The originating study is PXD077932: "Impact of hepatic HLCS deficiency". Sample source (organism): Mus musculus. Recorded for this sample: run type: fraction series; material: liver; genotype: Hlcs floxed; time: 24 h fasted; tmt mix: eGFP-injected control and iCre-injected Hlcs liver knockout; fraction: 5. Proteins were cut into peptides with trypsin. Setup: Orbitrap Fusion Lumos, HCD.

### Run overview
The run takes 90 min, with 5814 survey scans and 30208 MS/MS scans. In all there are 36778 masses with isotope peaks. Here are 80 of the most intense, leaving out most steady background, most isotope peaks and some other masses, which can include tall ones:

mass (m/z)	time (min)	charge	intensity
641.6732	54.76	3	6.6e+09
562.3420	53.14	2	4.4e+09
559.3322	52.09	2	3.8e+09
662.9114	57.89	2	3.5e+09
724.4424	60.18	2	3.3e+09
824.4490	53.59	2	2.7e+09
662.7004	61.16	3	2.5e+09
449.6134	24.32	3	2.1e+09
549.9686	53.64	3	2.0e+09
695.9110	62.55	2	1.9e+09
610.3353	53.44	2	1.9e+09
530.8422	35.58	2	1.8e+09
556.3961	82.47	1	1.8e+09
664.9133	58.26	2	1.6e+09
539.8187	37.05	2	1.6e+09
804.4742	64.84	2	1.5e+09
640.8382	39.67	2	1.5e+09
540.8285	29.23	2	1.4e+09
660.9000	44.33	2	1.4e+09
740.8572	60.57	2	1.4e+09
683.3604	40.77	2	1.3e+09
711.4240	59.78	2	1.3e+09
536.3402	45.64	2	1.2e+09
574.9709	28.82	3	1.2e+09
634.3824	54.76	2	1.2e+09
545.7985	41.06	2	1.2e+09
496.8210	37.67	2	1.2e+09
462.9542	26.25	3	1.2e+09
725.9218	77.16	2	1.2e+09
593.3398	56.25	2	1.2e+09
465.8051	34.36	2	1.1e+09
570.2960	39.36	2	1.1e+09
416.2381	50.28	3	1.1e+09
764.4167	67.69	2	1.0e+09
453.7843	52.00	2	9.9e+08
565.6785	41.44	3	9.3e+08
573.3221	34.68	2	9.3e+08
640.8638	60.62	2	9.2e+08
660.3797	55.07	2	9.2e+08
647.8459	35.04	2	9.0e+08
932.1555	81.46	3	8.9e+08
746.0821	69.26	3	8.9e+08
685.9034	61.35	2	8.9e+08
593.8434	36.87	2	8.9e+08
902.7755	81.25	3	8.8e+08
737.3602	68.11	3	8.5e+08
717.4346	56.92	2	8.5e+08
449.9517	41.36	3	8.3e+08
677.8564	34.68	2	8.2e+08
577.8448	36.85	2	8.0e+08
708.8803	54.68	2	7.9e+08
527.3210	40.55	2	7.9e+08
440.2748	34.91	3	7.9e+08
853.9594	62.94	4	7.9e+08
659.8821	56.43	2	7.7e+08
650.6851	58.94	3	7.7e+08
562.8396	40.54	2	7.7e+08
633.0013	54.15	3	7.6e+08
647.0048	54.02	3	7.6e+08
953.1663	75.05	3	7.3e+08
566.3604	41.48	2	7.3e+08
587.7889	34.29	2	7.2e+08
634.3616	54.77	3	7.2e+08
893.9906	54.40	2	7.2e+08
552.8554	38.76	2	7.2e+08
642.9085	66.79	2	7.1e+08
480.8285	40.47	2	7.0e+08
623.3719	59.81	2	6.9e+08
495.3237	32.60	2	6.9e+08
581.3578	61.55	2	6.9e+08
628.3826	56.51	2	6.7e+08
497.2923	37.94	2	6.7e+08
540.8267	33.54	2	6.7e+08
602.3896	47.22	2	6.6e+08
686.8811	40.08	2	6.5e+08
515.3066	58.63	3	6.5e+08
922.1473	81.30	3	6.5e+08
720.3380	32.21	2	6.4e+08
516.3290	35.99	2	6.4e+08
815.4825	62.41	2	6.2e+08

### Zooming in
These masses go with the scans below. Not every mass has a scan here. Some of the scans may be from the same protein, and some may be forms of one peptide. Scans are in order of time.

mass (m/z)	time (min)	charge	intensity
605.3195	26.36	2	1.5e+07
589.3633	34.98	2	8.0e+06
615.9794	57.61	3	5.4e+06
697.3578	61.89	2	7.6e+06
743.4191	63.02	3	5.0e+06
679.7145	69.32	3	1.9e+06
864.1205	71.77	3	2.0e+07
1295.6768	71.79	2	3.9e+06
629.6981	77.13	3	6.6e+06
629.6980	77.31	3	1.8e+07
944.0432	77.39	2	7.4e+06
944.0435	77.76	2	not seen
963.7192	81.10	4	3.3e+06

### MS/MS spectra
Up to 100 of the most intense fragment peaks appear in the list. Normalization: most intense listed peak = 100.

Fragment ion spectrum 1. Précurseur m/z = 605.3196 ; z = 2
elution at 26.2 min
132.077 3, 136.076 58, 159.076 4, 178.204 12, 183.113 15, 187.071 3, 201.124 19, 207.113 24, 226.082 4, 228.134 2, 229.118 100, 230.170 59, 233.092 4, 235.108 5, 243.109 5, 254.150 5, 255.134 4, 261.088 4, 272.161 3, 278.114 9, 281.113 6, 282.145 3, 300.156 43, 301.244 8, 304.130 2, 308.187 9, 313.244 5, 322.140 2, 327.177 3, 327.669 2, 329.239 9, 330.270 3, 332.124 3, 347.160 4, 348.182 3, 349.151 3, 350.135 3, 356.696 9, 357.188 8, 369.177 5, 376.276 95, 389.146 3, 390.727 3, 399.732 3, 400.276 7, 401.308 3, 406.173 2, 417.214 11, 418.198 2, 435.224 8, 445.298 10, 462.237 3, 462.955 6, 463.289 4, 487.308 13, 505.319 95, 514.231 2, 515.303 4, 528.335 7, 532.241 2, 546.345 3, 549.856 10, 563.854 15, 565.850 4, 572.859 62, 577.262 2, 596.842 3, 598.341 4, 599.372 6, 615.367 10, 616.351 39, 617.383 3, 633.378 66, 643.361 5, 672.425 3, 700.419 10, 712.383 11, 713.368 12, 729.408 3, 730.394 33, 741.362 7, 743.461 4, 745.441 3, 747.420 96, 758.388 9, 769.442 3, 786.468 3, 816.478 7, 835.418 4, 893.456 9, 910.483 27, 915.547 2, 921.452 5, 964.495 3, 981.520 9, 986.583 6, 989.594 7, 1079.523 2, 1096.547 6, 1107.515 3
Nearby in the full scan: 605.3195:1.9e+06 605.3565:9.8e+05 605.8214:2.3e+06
Proposed sequence: LDAYNQEK[TMT6plex]
Confidence in the match: 99%
Alternatives: n/a
Protein: Farnesyl pyrophosphate synthase (Fdps, Q920E5)
Fragment ions:
229.118: b_2
747.420: y_4
505.319: y_2
376.276: y_1
633.378: y_3
230.170: cleaved tag
136.076: immonium Y
300.156: b_3
616.351: y_3-NH3
730.394: y_4-NH3
910.483: y_5
207.113: internal-AY-CO
201.124: a_2
487.308: y_2-H2O
615.367: y_3-H2O
893.456: y_5-NH3
278.114: internal-YN
981.520: y_6
1096.547: y_7
235.108: internal-AY
243.109: internal-NQ
159.076: internal-DA-CO
187.071: internal-DA
272.161: a_3
964.495: y_6-NH3
349.151: internal-AYN
350.135: internal-DAY
282.145: b_3-H2O
729.408: y_4-H2O
577.262: b_5
1079.523: y_7-NH3
406.173: internal-YNQ

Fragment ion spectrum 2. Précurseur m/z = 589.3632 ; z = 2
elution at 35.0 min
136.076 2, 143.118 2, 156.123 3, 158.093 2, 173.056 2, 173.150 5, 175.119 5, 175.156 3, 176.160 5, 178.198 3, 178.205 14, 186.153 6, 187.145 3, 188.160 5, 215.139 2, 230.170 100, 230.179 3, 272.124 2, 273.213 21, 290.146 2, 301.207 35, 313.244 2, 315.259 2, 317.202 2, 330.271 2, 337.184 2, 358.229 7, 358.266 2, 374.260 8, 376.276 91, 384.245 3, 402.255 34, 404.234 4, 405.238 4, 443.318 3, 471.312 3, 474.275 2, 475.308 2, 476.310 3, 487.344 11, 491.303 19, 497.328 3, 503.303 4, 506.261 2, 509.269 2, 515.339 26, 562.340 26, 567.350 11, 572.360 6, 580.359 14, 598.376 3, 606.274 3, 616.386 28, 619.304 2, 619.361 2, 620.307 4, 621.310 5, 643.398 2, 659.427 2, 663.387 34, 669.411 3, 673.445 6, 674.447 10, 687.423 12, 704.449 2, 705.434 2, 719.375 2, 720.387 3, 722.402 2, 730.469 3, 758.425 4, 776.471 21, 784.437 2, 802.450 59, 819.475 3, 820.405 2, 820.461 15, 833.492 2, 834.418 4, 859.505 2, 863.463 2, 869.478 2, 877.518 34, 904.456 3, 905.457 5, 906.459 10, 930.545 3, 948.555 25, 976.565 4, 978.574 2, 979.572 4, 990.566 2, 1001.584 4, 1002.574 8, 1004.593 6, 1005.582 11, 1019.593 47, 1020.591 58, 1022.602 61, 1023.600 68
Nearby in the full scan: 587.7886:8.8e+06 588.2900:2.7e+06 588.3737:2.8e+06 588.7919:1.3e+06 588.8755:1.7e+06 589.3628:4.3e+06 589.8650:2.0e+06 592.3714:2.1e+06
Proposed sequence: [TMT6plex]-ATLTADK[TMT6plex]
Confidence in the match: 90%
Alternatives: [TMT6plex]-ATITADK[TMT6plex] - 10%
The sequence fits with Ile and with Leu.
Protein: Ig-like domain-containing protein (Q9D8L4)
Fragment ions for the leading candidate:
230.170: cleaved tag
376.276: y_1
802.450: b_6
301.207: b_1
402.255: b_2
877.518: y_6
663.387: y_4
616.386: b_4
515.339: b_3
562.340: y_3
776.471: y_5
273.213: a_1
491.303: y_2
580.359: precursor-H2O 2+
687.423: b_5
487.344: a_3
374.260: a_2
384.245: b_2-H2O
598.376: b_4-H2O
669.411: b_5-H2O
497.328: b_3-H2O
187.145: internal-TL-CO
784.437: b_6-H2O
659.427: a_5
859.505: y_6-H2O
474.275: y_2-NH3
215.139: internal-TL
358.266: y_1-H2O

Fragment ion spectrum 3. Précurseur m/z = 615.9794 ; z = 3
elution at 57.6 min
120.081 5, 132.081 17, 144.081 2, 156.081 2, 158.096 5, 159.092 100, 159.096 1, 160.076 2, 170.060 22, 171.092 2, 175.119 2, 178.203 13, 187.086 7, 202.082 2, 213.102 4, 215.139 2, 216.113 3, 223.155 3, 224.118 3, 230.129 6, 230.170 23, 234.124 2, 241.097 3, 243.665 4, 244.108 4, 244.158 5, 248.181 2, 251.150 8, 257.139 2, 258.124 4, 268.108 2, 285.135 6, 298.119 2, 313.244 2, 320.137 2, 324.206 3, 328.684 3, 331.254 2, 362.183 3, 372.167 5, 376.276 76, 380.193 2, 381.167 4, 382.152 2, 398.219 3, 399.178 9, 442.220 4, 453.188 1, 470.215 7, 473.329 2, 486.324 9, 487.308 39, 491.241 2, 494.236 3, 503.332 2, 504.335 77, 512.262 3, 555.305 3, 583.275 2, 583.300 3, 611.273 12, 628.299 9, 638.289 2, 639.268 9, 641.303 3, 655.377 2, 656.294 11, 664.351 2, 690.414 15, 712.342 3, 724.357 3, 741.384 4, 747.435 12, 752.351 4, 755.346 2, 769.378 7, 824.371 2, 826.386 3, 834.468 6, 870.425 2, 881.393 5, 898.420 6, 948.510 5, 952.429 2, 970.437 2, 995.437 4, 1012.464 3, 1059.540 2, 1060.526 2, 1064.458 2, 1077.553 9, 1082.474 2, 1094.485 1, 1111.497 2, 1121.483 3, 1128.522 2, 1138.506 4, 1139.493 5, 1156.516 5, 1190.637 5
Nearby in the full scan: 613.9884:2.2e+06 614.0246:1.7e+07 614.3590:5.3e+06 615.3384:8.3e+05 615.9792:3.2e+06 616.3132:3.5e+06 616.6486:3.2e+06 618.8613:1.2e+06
Proposed sequence: WANFHLENSGWQK[TMT6plex]
Confidence in the match: 99%
Alternatives: n/a
Protein: Plastin-3 (Pls3, Q99K51)
Fragment ions:
159.092: immonium W
504.335: y_2
376.276: y_1
487.308: y_2-NH3
230.170: cleaved tag
690.414: y_3
747.435: y_4
656.294: b_5
628.299: a_5
399.178: internal-NFH
1077.553: y_7
486.324: y_2-H2O
639.268: b_5-NH3
251.150: internal-HL
769.378: b_6
470.215: internal-ANFH
285.135: internal-FH
230.129: a_2
898.420: b_7
834.468: y_5
881.393: b_7-NH3
948.510: y_6
1190.637: y_8
1156.516: b_10
1139.493: b_10-NH3
244.158: y_2-NH3 2+
372.167: b_3
120.081: immonium F
741.384: a_6
258.124: b_2
995.437: b_8-NH3
244.108: internal-GW
752.351: b_6-NH3
1138.506: b_10-H2O
216.113: internal-GW-CO
398.219: internal-FHL
223.155: internal-HL-CO
512.262: internal-NFHL
1012.464: b_8
362.183: internal-HLE-H2O
494.236: internal-HLEN
320.137: b_5-NH3 2+
638.289: b_5-H2O
664.351: y_9 2+
1060.526: y_7-NH3
380.193: internal-HLE
1128.522: a_10
870.425: a_7
257.139: internal-FH-CO
1082.474: b_9-NH3
1059.540: y_7-H2O
202.082: internal-NS

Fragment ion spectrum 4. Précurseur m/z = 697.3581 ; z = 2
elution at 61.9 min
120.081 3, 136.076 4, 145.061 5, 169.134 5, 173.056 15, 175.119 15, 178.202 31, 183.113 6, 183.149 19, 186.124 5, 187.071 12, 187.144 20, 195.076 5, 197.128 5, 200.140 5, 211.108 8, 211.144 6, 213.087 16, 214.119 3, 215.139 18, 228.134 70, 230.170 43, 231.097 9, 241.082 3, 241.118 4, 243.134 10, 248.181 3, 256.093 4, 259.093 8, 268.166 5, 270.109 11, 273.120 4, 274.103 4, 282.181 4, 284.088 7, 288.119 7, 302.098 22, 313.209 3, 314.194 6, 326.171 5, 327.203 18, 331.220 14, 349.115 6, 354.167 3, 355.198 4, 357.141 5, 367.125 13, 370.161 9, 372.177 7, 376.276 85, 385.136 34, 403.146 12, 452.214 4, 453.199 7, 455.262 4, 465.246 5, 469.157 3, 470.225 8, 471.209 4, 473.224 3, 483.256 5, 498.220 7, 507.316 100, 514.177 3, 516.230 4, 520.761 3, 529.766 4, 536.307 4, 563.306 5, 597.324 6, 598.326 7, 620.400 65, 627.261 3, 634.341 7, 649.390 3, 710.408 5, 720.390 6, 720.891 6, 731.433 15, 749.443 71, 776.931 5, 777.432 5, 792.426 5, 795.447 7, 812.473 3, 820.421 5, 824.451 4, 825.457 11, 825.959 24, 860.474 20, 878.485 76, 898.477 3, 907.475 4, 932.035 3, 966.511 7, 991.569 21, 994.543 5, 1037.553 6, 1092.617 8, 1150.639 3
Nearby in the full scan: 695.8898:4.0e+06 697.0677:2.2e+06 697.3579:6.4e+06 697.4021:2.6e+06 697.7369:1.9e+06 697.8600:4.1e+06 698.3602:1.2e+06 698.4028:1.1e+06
Proposed sequence: DGETLEELMK[TMT6plex]
Confidence in the match: 99%
Alternatives: n/a
Protein: Plastin-3 (Pls3, Q99K51)
Fragment ions:
507.316: y_2
376.276: y_1
878.485: y_5
749.443: y_4
620.400: y_3
230.170: cleaved tag
385.136: b_4-H2O
302.098: b_3
991.569: y_6
860.474: y_5-H2O
187.144: internal-TL-CO
215.139: internal-TL
213.087: internal-ET-H2O
173.056: b_2
731.433: y_4-H2O
403.146: b_4
187.071: internal-GE
270.109: internal-GET-H2O
243.134: internal-LE
231.097: internal-ET
259.093: internal-EE
1092.617: y_7
284.088: b_3-H2O
498.220: b_5-H2O
288.119: internal-GET
372.177: internal-LEE
197.128: internal-TL-H2O
145.061: a_2
274.103: a_3
516.230: b_5
473.224: internal-ETLE
354.167: internal-LEE-H2O
241.082: internal-EE-H2O
627.261: b_6-H2O

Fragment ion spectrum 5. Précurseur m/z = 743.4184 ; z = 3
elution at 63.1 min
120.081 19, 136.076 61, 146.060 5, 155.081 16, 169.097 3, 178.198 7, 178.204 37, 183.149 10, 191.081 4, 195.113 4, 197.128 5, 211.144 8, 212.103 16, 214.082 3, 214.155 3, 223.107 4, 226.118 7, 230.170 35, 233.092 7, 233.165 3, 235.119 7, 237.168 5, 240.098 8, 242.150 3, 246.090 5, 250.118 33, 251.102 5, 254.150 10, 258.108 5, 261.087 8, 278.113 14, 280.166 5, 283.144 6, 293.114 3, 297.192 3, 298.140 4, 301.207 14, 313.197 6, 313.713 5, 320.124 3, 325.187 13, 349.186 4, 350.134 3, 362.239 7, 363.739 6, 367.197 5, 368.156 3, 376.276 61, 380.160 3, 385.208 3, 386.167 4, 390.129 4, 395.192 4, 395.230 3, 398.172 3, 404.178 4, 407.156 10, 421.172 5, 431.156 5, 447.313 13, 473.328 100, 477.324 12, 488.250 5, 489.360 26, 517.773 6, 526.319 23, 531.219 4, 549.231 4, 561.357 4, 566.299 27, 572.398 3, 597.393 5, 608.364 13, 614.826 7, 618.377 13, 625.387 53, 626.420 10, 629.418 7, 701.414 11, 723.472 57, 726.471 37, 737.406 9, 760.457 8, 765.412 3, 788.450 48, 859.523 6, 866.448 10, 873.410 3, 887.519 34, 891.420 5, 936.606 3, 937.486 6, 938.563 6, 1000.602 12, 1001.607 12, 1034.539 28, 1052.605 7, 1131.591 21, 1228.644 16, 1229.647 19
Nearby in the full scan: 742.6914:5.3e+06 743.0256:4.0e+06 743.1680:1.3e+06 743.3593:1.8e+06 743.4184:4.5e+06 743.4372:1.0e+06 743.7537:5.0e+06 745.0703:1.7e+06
Proposed sequence: [TMT6plex]-APQVYVLPPPAEEMTK[TMT6plex]
Confidence in the match: 99%
Alternatives: n/a
Protein: Ig-like domain-containing protein (Q9D8L4)
Fragment ions:
376.276: y_1
136.076: immonium Y
625.387: b_4
788.450: b_5
230.170: cleaved tag
887.519: b_6
1034.539: y_7
566.299: y_8 2+
526.319: b_3
1131.591: y_8
1229.647: y_9 iso1
1228.644: y_9
301.207: b_1
325.187: internal-PQV
608.364: y_3
477.324: y_2
1001.607: b_7 iso1
1000.602: b_7
866.448: y_5
737.406: y_4
760.457: a_5
614.826: y_9 2+
937.486: y_6
517.773: y_7 2+
859.523: a_6
597.393: a_4
488.250: internal-PQVY
298.140: internal-PAE
395.192: internal-PPAE

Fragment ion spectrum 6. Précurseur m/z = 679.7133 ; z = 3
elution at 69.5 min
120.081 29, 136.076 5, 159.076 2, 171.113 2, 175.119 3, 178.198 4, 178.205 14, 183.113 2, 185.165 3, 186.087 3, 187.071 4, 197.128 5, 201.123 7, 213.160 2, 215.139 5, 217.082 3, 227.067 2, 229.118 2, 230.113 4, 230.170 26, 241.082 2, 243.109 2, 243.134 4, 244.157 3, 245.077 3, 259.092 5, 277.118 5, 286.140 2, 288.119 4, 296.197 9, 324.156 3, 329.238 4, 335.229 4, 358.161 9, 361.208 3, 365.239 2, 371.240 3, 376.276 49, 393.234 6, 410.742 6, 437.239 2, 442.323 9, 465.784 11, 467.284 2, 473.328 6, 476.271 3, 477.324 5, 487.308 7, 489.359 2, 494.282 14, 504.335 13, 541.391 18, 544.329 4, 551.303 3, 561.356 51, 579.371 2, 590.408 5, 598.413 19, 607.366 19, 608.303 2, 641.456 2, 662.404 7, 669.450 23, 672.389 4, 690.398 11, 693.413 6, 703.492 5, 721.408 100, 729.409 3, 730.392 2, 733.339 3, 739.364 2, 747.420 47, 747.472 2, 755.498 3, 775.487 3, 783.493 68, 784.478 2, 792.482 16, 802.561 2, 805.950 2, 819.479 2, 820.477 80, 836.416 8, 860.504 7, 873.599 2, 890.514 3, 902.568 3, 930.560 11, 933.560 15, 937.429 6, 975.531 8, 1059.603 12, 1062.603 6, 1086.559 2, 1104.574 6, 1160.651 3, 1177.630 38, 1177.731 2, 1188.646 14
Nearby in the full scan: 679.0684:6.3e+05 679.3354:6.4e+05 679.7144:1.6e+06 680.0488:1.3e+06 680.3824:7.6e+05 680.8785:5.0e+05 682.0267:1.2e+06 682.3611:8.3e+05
Proposed sequence: [TMT6plex]-YTLNVLEDLGEGQK[TMT6plex]
Confidence in the match: 99%
Alternatives: n/a
Protein: Plastin-3 (Pls3, Q99K51)
Fragment ions:
721.408: b_4
820.477: b_5
561.356: y_3
376.276: y_1
747.420: y_5
1177.630: b_8
230.170: cleaved tag
607.366: b_3
792.482: a_5
933.560: b_6
494.282: b_2
504.335: y_2
690.398: y_4
358.161: internal-LED
975.531: y_7
201.123: internal-DL-CO
860.504: y_6
487.308: y_2-NH3
393.234: b_1
693.413: a_4
1104.574: y_8
1062.603: b_7
136.076: immonium Y
215.139: internal-TL
197.128: internal-TL-H2O
243.134: internal-LE
544.329: y_3-NH3
187.071: internal-GE
672.389: y_4-H2O
729.409: y_5-H2O
245.077: internal-ED
185.165: internal-VL-CO
244.157: y_2-NH3 2+
217.082: internal-ED-CO
476.271: b_2-H2O
186.087: internal-GQ
159.076: internal-GE-CO
579.371: a_3
1086.559: y_8-H2O
229.118: internal-DL
171.113: internal-LG
286.140: internal-DLG
227.067: internal-ED-H2O
365.239: a_1
213.160: internal-VL
730.392: y_5-NH3

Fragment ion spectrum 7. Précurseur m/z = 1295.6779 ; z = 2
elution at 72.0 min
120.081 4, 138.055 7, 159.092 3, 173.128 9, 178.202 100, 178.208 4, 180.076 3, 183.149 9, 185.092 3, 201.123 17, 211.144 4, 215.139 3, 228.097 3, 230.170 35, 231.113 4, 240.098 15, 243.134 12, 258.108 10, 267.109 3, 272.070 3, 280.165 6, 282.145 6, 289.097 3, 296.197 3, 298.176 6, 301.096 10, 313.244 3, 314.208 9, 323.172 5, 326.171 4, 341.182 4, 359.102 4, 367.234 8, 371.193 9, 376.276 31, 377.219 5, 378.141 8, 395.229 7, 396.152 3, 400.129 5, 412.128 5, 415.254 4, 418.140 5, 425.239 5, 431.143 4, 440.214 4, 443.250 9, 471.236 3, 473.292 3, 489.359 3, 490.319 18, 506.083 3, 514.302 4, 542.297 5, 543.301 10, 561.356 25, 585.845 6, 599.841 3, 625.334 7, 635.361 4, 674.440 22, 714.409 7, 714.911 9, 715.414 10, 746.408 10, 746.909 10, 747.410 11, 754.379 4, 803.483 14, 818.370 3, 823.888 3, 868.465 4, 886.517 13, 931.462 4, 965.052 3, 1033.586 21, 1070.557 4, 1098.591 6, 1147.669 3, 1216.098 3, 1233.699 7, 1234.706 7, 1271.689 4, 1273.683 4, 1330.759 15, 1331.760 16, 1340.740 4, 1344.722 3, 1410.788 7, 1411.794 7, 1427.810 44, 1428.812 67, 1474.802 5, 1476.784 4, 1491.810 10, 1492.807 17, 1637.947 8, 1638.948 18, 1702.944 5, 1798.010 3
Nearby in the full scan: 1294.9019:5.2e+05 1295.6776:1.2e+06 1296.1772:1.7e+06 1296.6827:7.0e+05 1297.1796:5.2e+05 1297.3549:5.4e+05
Proposed sequence: SLIEQC[Carbamidomethyl]SAPLPPSIFM[Oxidation]ELANK[TMT6plex]
Confidence in the match: 95%
Alternatives: n/a
Protein: Farnesyl pyrophosphate synthase (Fdps, Q920E5)
Fragment ions:
1428.812: y_11-CH4SO iso1
1427.810: y_11-CH4SO
230.170: cleaved tag
376.276: y_1
561.356: y_3
674.440: y_4
1033.586: y_7-CH4SO
490.319: y_2
1492.807: y_11 iso1
201.123: b_2
1331.760: y_10-CH4SO iso1
1330.759: y_10-CH4SO
803.483: y_5
886.517: y_6-CH4SO
747.410: y_11 2+ iso2
746.909: y_11 2+ iso1
746.408: y_11 2+
1491.810: y_11
715.414: y_11-CH4SO 2+ iso2
714.911: y_11-CH4SO 2+ iso1
314.208: b_3
371.193: internal-IEQ
173.128: a_2
443.250: b_4
1637.947: y_13-CH4SO
1234.706: y_9-CH4SO iso1
1233.699: y_9-CH4SO
714.409: y_11-CH4SO 2+
395.229: internal-LPPS
280.165: internal-PSI-H2O
298.176: internal-PSI
282.145: internal-PPS
400.129: internal-EQC[Carbamidomethyl]-H2O
425.239: b_4-H2O
418.140: internal-EQC[Carbamidomethyl]
542.297: internal-PPSIF
120.081: immonium F
415.254: a_4
818.370: b_7
473.292: y_2-NH3
296.197: b_3-H2O

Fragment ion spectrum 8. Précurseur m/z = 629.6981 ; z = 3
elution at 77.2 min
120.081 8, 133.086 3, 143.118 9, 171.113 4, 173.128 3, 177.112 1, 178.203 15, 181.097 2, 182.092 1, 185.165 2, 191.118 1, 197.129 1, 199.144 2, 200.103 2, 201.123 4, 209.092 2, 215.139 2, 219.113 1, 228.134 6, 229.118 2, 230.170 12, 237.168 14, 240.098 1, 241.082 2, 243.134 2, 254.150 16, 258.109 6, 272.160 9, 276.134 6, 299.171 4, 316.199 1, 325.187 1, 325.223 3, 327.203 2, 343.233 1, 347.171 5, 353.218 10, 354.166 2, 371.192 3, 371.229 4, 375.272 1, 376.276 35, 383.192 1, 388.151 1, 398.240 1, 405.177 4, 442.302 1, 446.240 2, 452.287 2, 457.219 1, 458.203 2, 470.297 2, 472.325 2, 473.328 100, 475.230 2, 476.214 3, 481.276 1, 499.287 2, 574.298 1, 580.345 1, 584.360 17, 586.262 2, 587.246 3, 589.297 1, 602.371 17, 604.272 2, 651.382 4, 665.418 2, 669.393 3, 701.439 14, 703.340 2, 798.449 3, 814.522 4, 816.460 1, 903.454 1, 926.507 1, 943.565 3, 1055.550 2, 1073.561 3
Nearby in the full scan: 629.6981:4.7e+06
Proposed sequence: GLTVVQAFQELVEPK[TMT6plex]
Confidence in the match: 99%
Alternatives: n/a
Protein: Farnesyl pyrophosphate synthase (Fdps, Q920E5)
Fragment ions:
473.328: y_2
376.276: y_1
584.360: y_3-H2O
602.371: y_3
254.150: b_3-H2O
701.439: y_4
237.168: y_2 2+
230.170: cleaved tag
353.218: b_4-H2O
143.118: a_2
272.160: b_3
120.081: immonium F
258.109: internal-QE
228.134: internal-VQ
276.134: internal-FQ
347.171: internal-QAF
814.522: y_5
171.113: b_2
201.123: internal-TV
405.177: internal-FQE
299.171: internal-VQA
371.229: b_4
651.382: b_7-H2O
173.128: internal-TV-CO
1073.561: b_10
476.214: internal-AFQE
371.192: internal-QEL
943.565: y_6
798.449: b_8-H2O
669.393: b_7
452.287: b_5-H2O
470.297: b_5
1055.550: b_10-H2O
327.203: internal-VVQ
200.103: internal-QA
215.139: internal-LT
243.134: internal-EL
229.118: internal-VE
475.230: internal-QAFQ
446.240: internal-VQAF
199.144: internal-VV
580.345: b_6-H2O
191.118: internal-AF-CO
442.302: a_5
816.460: b_8
398.240: internal-VVQA
240.098: internal-QE-H2O
197.129: internal-LT-H2O
926.507: b_9-H2O
343.233: a_4
219.113: internal-AF

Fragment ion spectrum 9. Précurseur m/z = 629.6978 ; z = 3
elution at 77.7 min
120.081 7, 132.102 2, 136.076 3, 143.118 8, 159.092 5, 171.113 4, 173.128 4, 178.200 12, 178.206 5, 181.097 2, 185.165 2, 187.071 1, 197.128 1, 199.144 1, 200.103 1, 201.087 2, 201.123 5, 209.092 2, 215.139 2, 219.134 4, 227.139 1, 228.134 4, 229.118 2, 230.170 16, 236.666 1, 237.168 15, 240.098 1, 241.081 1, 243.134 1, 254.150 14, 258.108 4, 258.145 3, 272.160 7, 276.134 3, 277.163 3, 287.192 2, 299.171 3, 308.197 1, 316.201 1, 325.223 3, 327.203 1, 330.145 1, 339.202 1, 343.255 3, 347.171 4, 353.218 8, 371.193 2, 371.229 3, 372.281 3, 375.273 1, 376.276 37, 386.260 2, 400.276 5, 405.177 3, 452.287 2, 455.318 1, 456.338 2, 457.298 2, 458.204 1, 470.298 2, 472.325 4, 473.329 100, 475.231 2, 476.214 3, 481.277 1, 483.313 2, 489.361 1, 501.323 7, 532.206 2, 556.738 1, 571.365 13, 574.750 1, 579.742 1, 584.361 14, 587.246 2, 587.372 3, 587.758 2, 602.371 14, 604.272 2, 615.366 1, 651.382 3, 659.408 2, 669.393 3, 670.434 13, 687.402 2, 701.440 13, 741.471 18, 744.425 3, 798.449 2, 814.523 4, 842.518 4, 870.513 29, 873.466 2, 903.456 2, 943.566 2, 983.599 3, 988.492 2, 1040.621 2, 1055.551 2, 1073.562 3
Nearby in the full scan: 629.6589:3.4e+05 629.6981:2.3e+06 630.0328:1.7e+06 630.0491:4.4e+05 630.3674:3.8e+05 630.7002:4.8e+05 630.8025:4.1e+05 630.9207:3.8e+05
Same precursor as scan 8. The peaks in common include scan 8's b_10, y_1, y_2, y_2 2+, y_3, y_4, y_5 and y_6.
Proposed sequence: GLTVVQAFQELVEPK[TMT6plex]
Confidence in the match: 99%
Alternatives: n/a
Protein: Farnesyl pyrophosphate synthase (Fdps, Q920E5)
Fragment ions:
473.329: y_2
376.276: y_1
230.170: cleaved tag
237.168: y_2 2+
584.361: y_3-H2O
254.150: b_3-H2O
602.371: y_3
701.440: y_4
353.218: b_4-H2O
143.118: a_2
120.081: immonium F
272.160: b_3
201.123: internal-TV
173.128: internal-TV-CO
347.171: internal-QAF
258.108: internal-QE
171.113: b_2
814.523: y_5
228.134: internal-VQ
276.134: internal-FQ
669.393: b_7
651.382: b_7-H2O
1073.562: b_10
299.171: internal-VQA
371.229: b_4
476.214: internal-AFQE
405.177: internal-FQE
943.566: y_6
371.193: internal-QEL
470.298: b_5
1055.551: b_10-H2O
229.118: internal-VE
452.287: b_5-H2O
798.449: b_8-H2O
475.231: internal-QAFQ
215.139: internal-LT
327.203: internal-VVQ
243.134: internal-EL
455.318: y_2-H2O
197.128: internal-LT-H2O
240.098: internal-QE-H2O
200.103: internal-QA
199.144: internal-VV

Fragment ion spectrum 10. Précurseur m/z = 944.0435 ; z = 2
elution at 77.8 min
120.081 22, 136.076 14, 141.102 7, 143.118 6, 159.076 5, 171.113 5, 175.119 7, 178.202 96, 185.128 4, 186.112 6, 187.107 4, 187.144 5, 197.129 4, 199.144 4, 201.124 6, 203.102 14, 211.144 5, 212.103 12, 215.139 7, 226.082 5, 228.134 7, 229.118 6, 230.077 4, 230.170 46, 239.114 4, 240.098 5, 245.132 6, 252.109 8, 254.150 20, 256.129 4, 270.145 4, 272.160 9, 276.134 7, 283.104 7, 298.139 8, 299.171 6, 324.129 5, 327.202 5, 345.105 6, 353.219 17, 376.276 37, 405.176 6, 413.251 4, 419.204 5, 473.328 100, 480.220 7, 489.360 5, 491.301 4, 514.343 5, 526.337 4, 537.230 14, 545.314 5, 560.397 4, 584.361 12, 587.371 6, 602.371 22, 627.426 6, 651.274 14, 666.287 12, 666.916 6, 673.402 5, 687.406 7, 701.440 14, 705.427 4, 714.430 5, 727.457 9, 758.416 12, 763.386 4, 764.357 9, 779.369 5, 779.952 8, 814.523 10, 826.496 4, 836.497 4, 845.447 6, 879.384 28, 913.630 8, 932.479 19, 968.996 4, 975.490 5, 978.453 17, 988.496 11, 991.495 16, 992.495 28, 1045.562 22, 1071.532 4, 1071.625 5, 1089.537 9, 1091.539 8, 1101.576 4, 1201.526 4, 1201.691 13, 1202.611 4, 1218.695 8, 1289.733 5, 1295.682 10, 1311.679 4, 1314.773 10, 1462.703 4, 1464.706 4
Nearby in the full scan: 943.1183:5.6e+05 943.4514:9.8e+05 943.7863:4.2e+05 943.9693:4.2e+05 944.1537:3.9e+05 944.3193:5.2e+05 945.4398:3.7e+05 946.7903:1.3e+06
The same neutral mass as scan 8, in a different charge state. Shared peaks include that scan's b_2, b_3, y_1, y_2, y_3, y_4 and y_5.
Proposed sequence: GLTVVQAFQELVEPK[TMT6plex]
Confidence in the match: 99%
Alternatives: n/a
Protein: Farnesyl pyrophosphate synthase (Fdps, Q920E5)
Fragment ions:
473.328: y_2
230.170: cleaved tag
376.276: y_1
602.371: y_3
120.081: immonium F
254.150: b_3-H2O
353.219: b_4-H2O
701.440: y_4
584.361: y_3-H2O
814.523: y_5
272.160: b_3
1218.695: y_8
299.171: internal-VQA
405.176: internal-FQE
143.118: a_2
171.113: b_2
1289.733: y_9
1071.625: y_7
327.202: internal-VVQ

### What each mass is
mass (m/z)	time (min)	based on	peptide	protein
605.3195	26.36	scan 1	LDAYNQEK[TMT6plex]	Fdps
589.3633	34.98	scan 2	[TMT6plex]-ATLTADK[TMT6plex]	Ig-like domain-containing protein (Q9D8L4)
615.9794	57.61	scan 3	WANFHLENSGWQK[TMT6plex]	Pls3
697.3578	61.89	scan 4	DGETLEELMK[TMT6plex]	Pls3
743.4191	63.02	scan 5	[TMT6plex]-APQVYVLPPPAEEMTK[TMT6plex]	Ig-like domain-containing protein (Q9D8L4)
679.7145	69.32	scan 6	[TMT6plex]-YTLNVLEDLGEGQK[TMT6plex]	Pls3
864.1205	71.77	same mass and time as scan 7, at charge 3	SLIEQC[Carbamidomethyl]SAPLPPSIFM[Oxidation]ELANK[TMT6plex]	Fdps
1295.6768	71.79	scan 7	SLIEQC[Carbamidomethyl]SAPLPPSIFM[Oxidation]ELANK[TMT6plex]	Fdps
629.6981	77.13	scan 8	GLTVVQAFQELVEPK[TMT6plex]	Fdps
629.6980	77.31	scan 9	GLTVVQAFQELVEPK[TMT6plex]	Fdps
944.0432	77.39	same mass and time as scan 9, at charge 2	GLTVVQAFQELVEPK[TMT6plex]	Fdps
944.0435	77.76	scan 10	GLTVVQAFQELVEPK[TMT6plex]	Fdps
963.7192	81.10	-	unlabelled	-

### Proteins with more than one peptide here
- Scans 1, 7, 8, 9 and 10: 3 peptides of Farnesyl pyrophosphate synthase (Fdps, Q920E5). These scans cover residues 7-14, 61-75 and 327-347 of its 353 residues.
- Scans 2 and 5: 2 peptides of Ig-like domain-containing protein (Q9D8L4). These scans cover residues 87-93 and 371-386 of its 473 residues.
- Scans 3, 4 and 6: 3 peptides of Plastin-3 (Pls3, Q99K51). These scans cover residues 257-266, 276-288 and 505-518 of its 630 residues.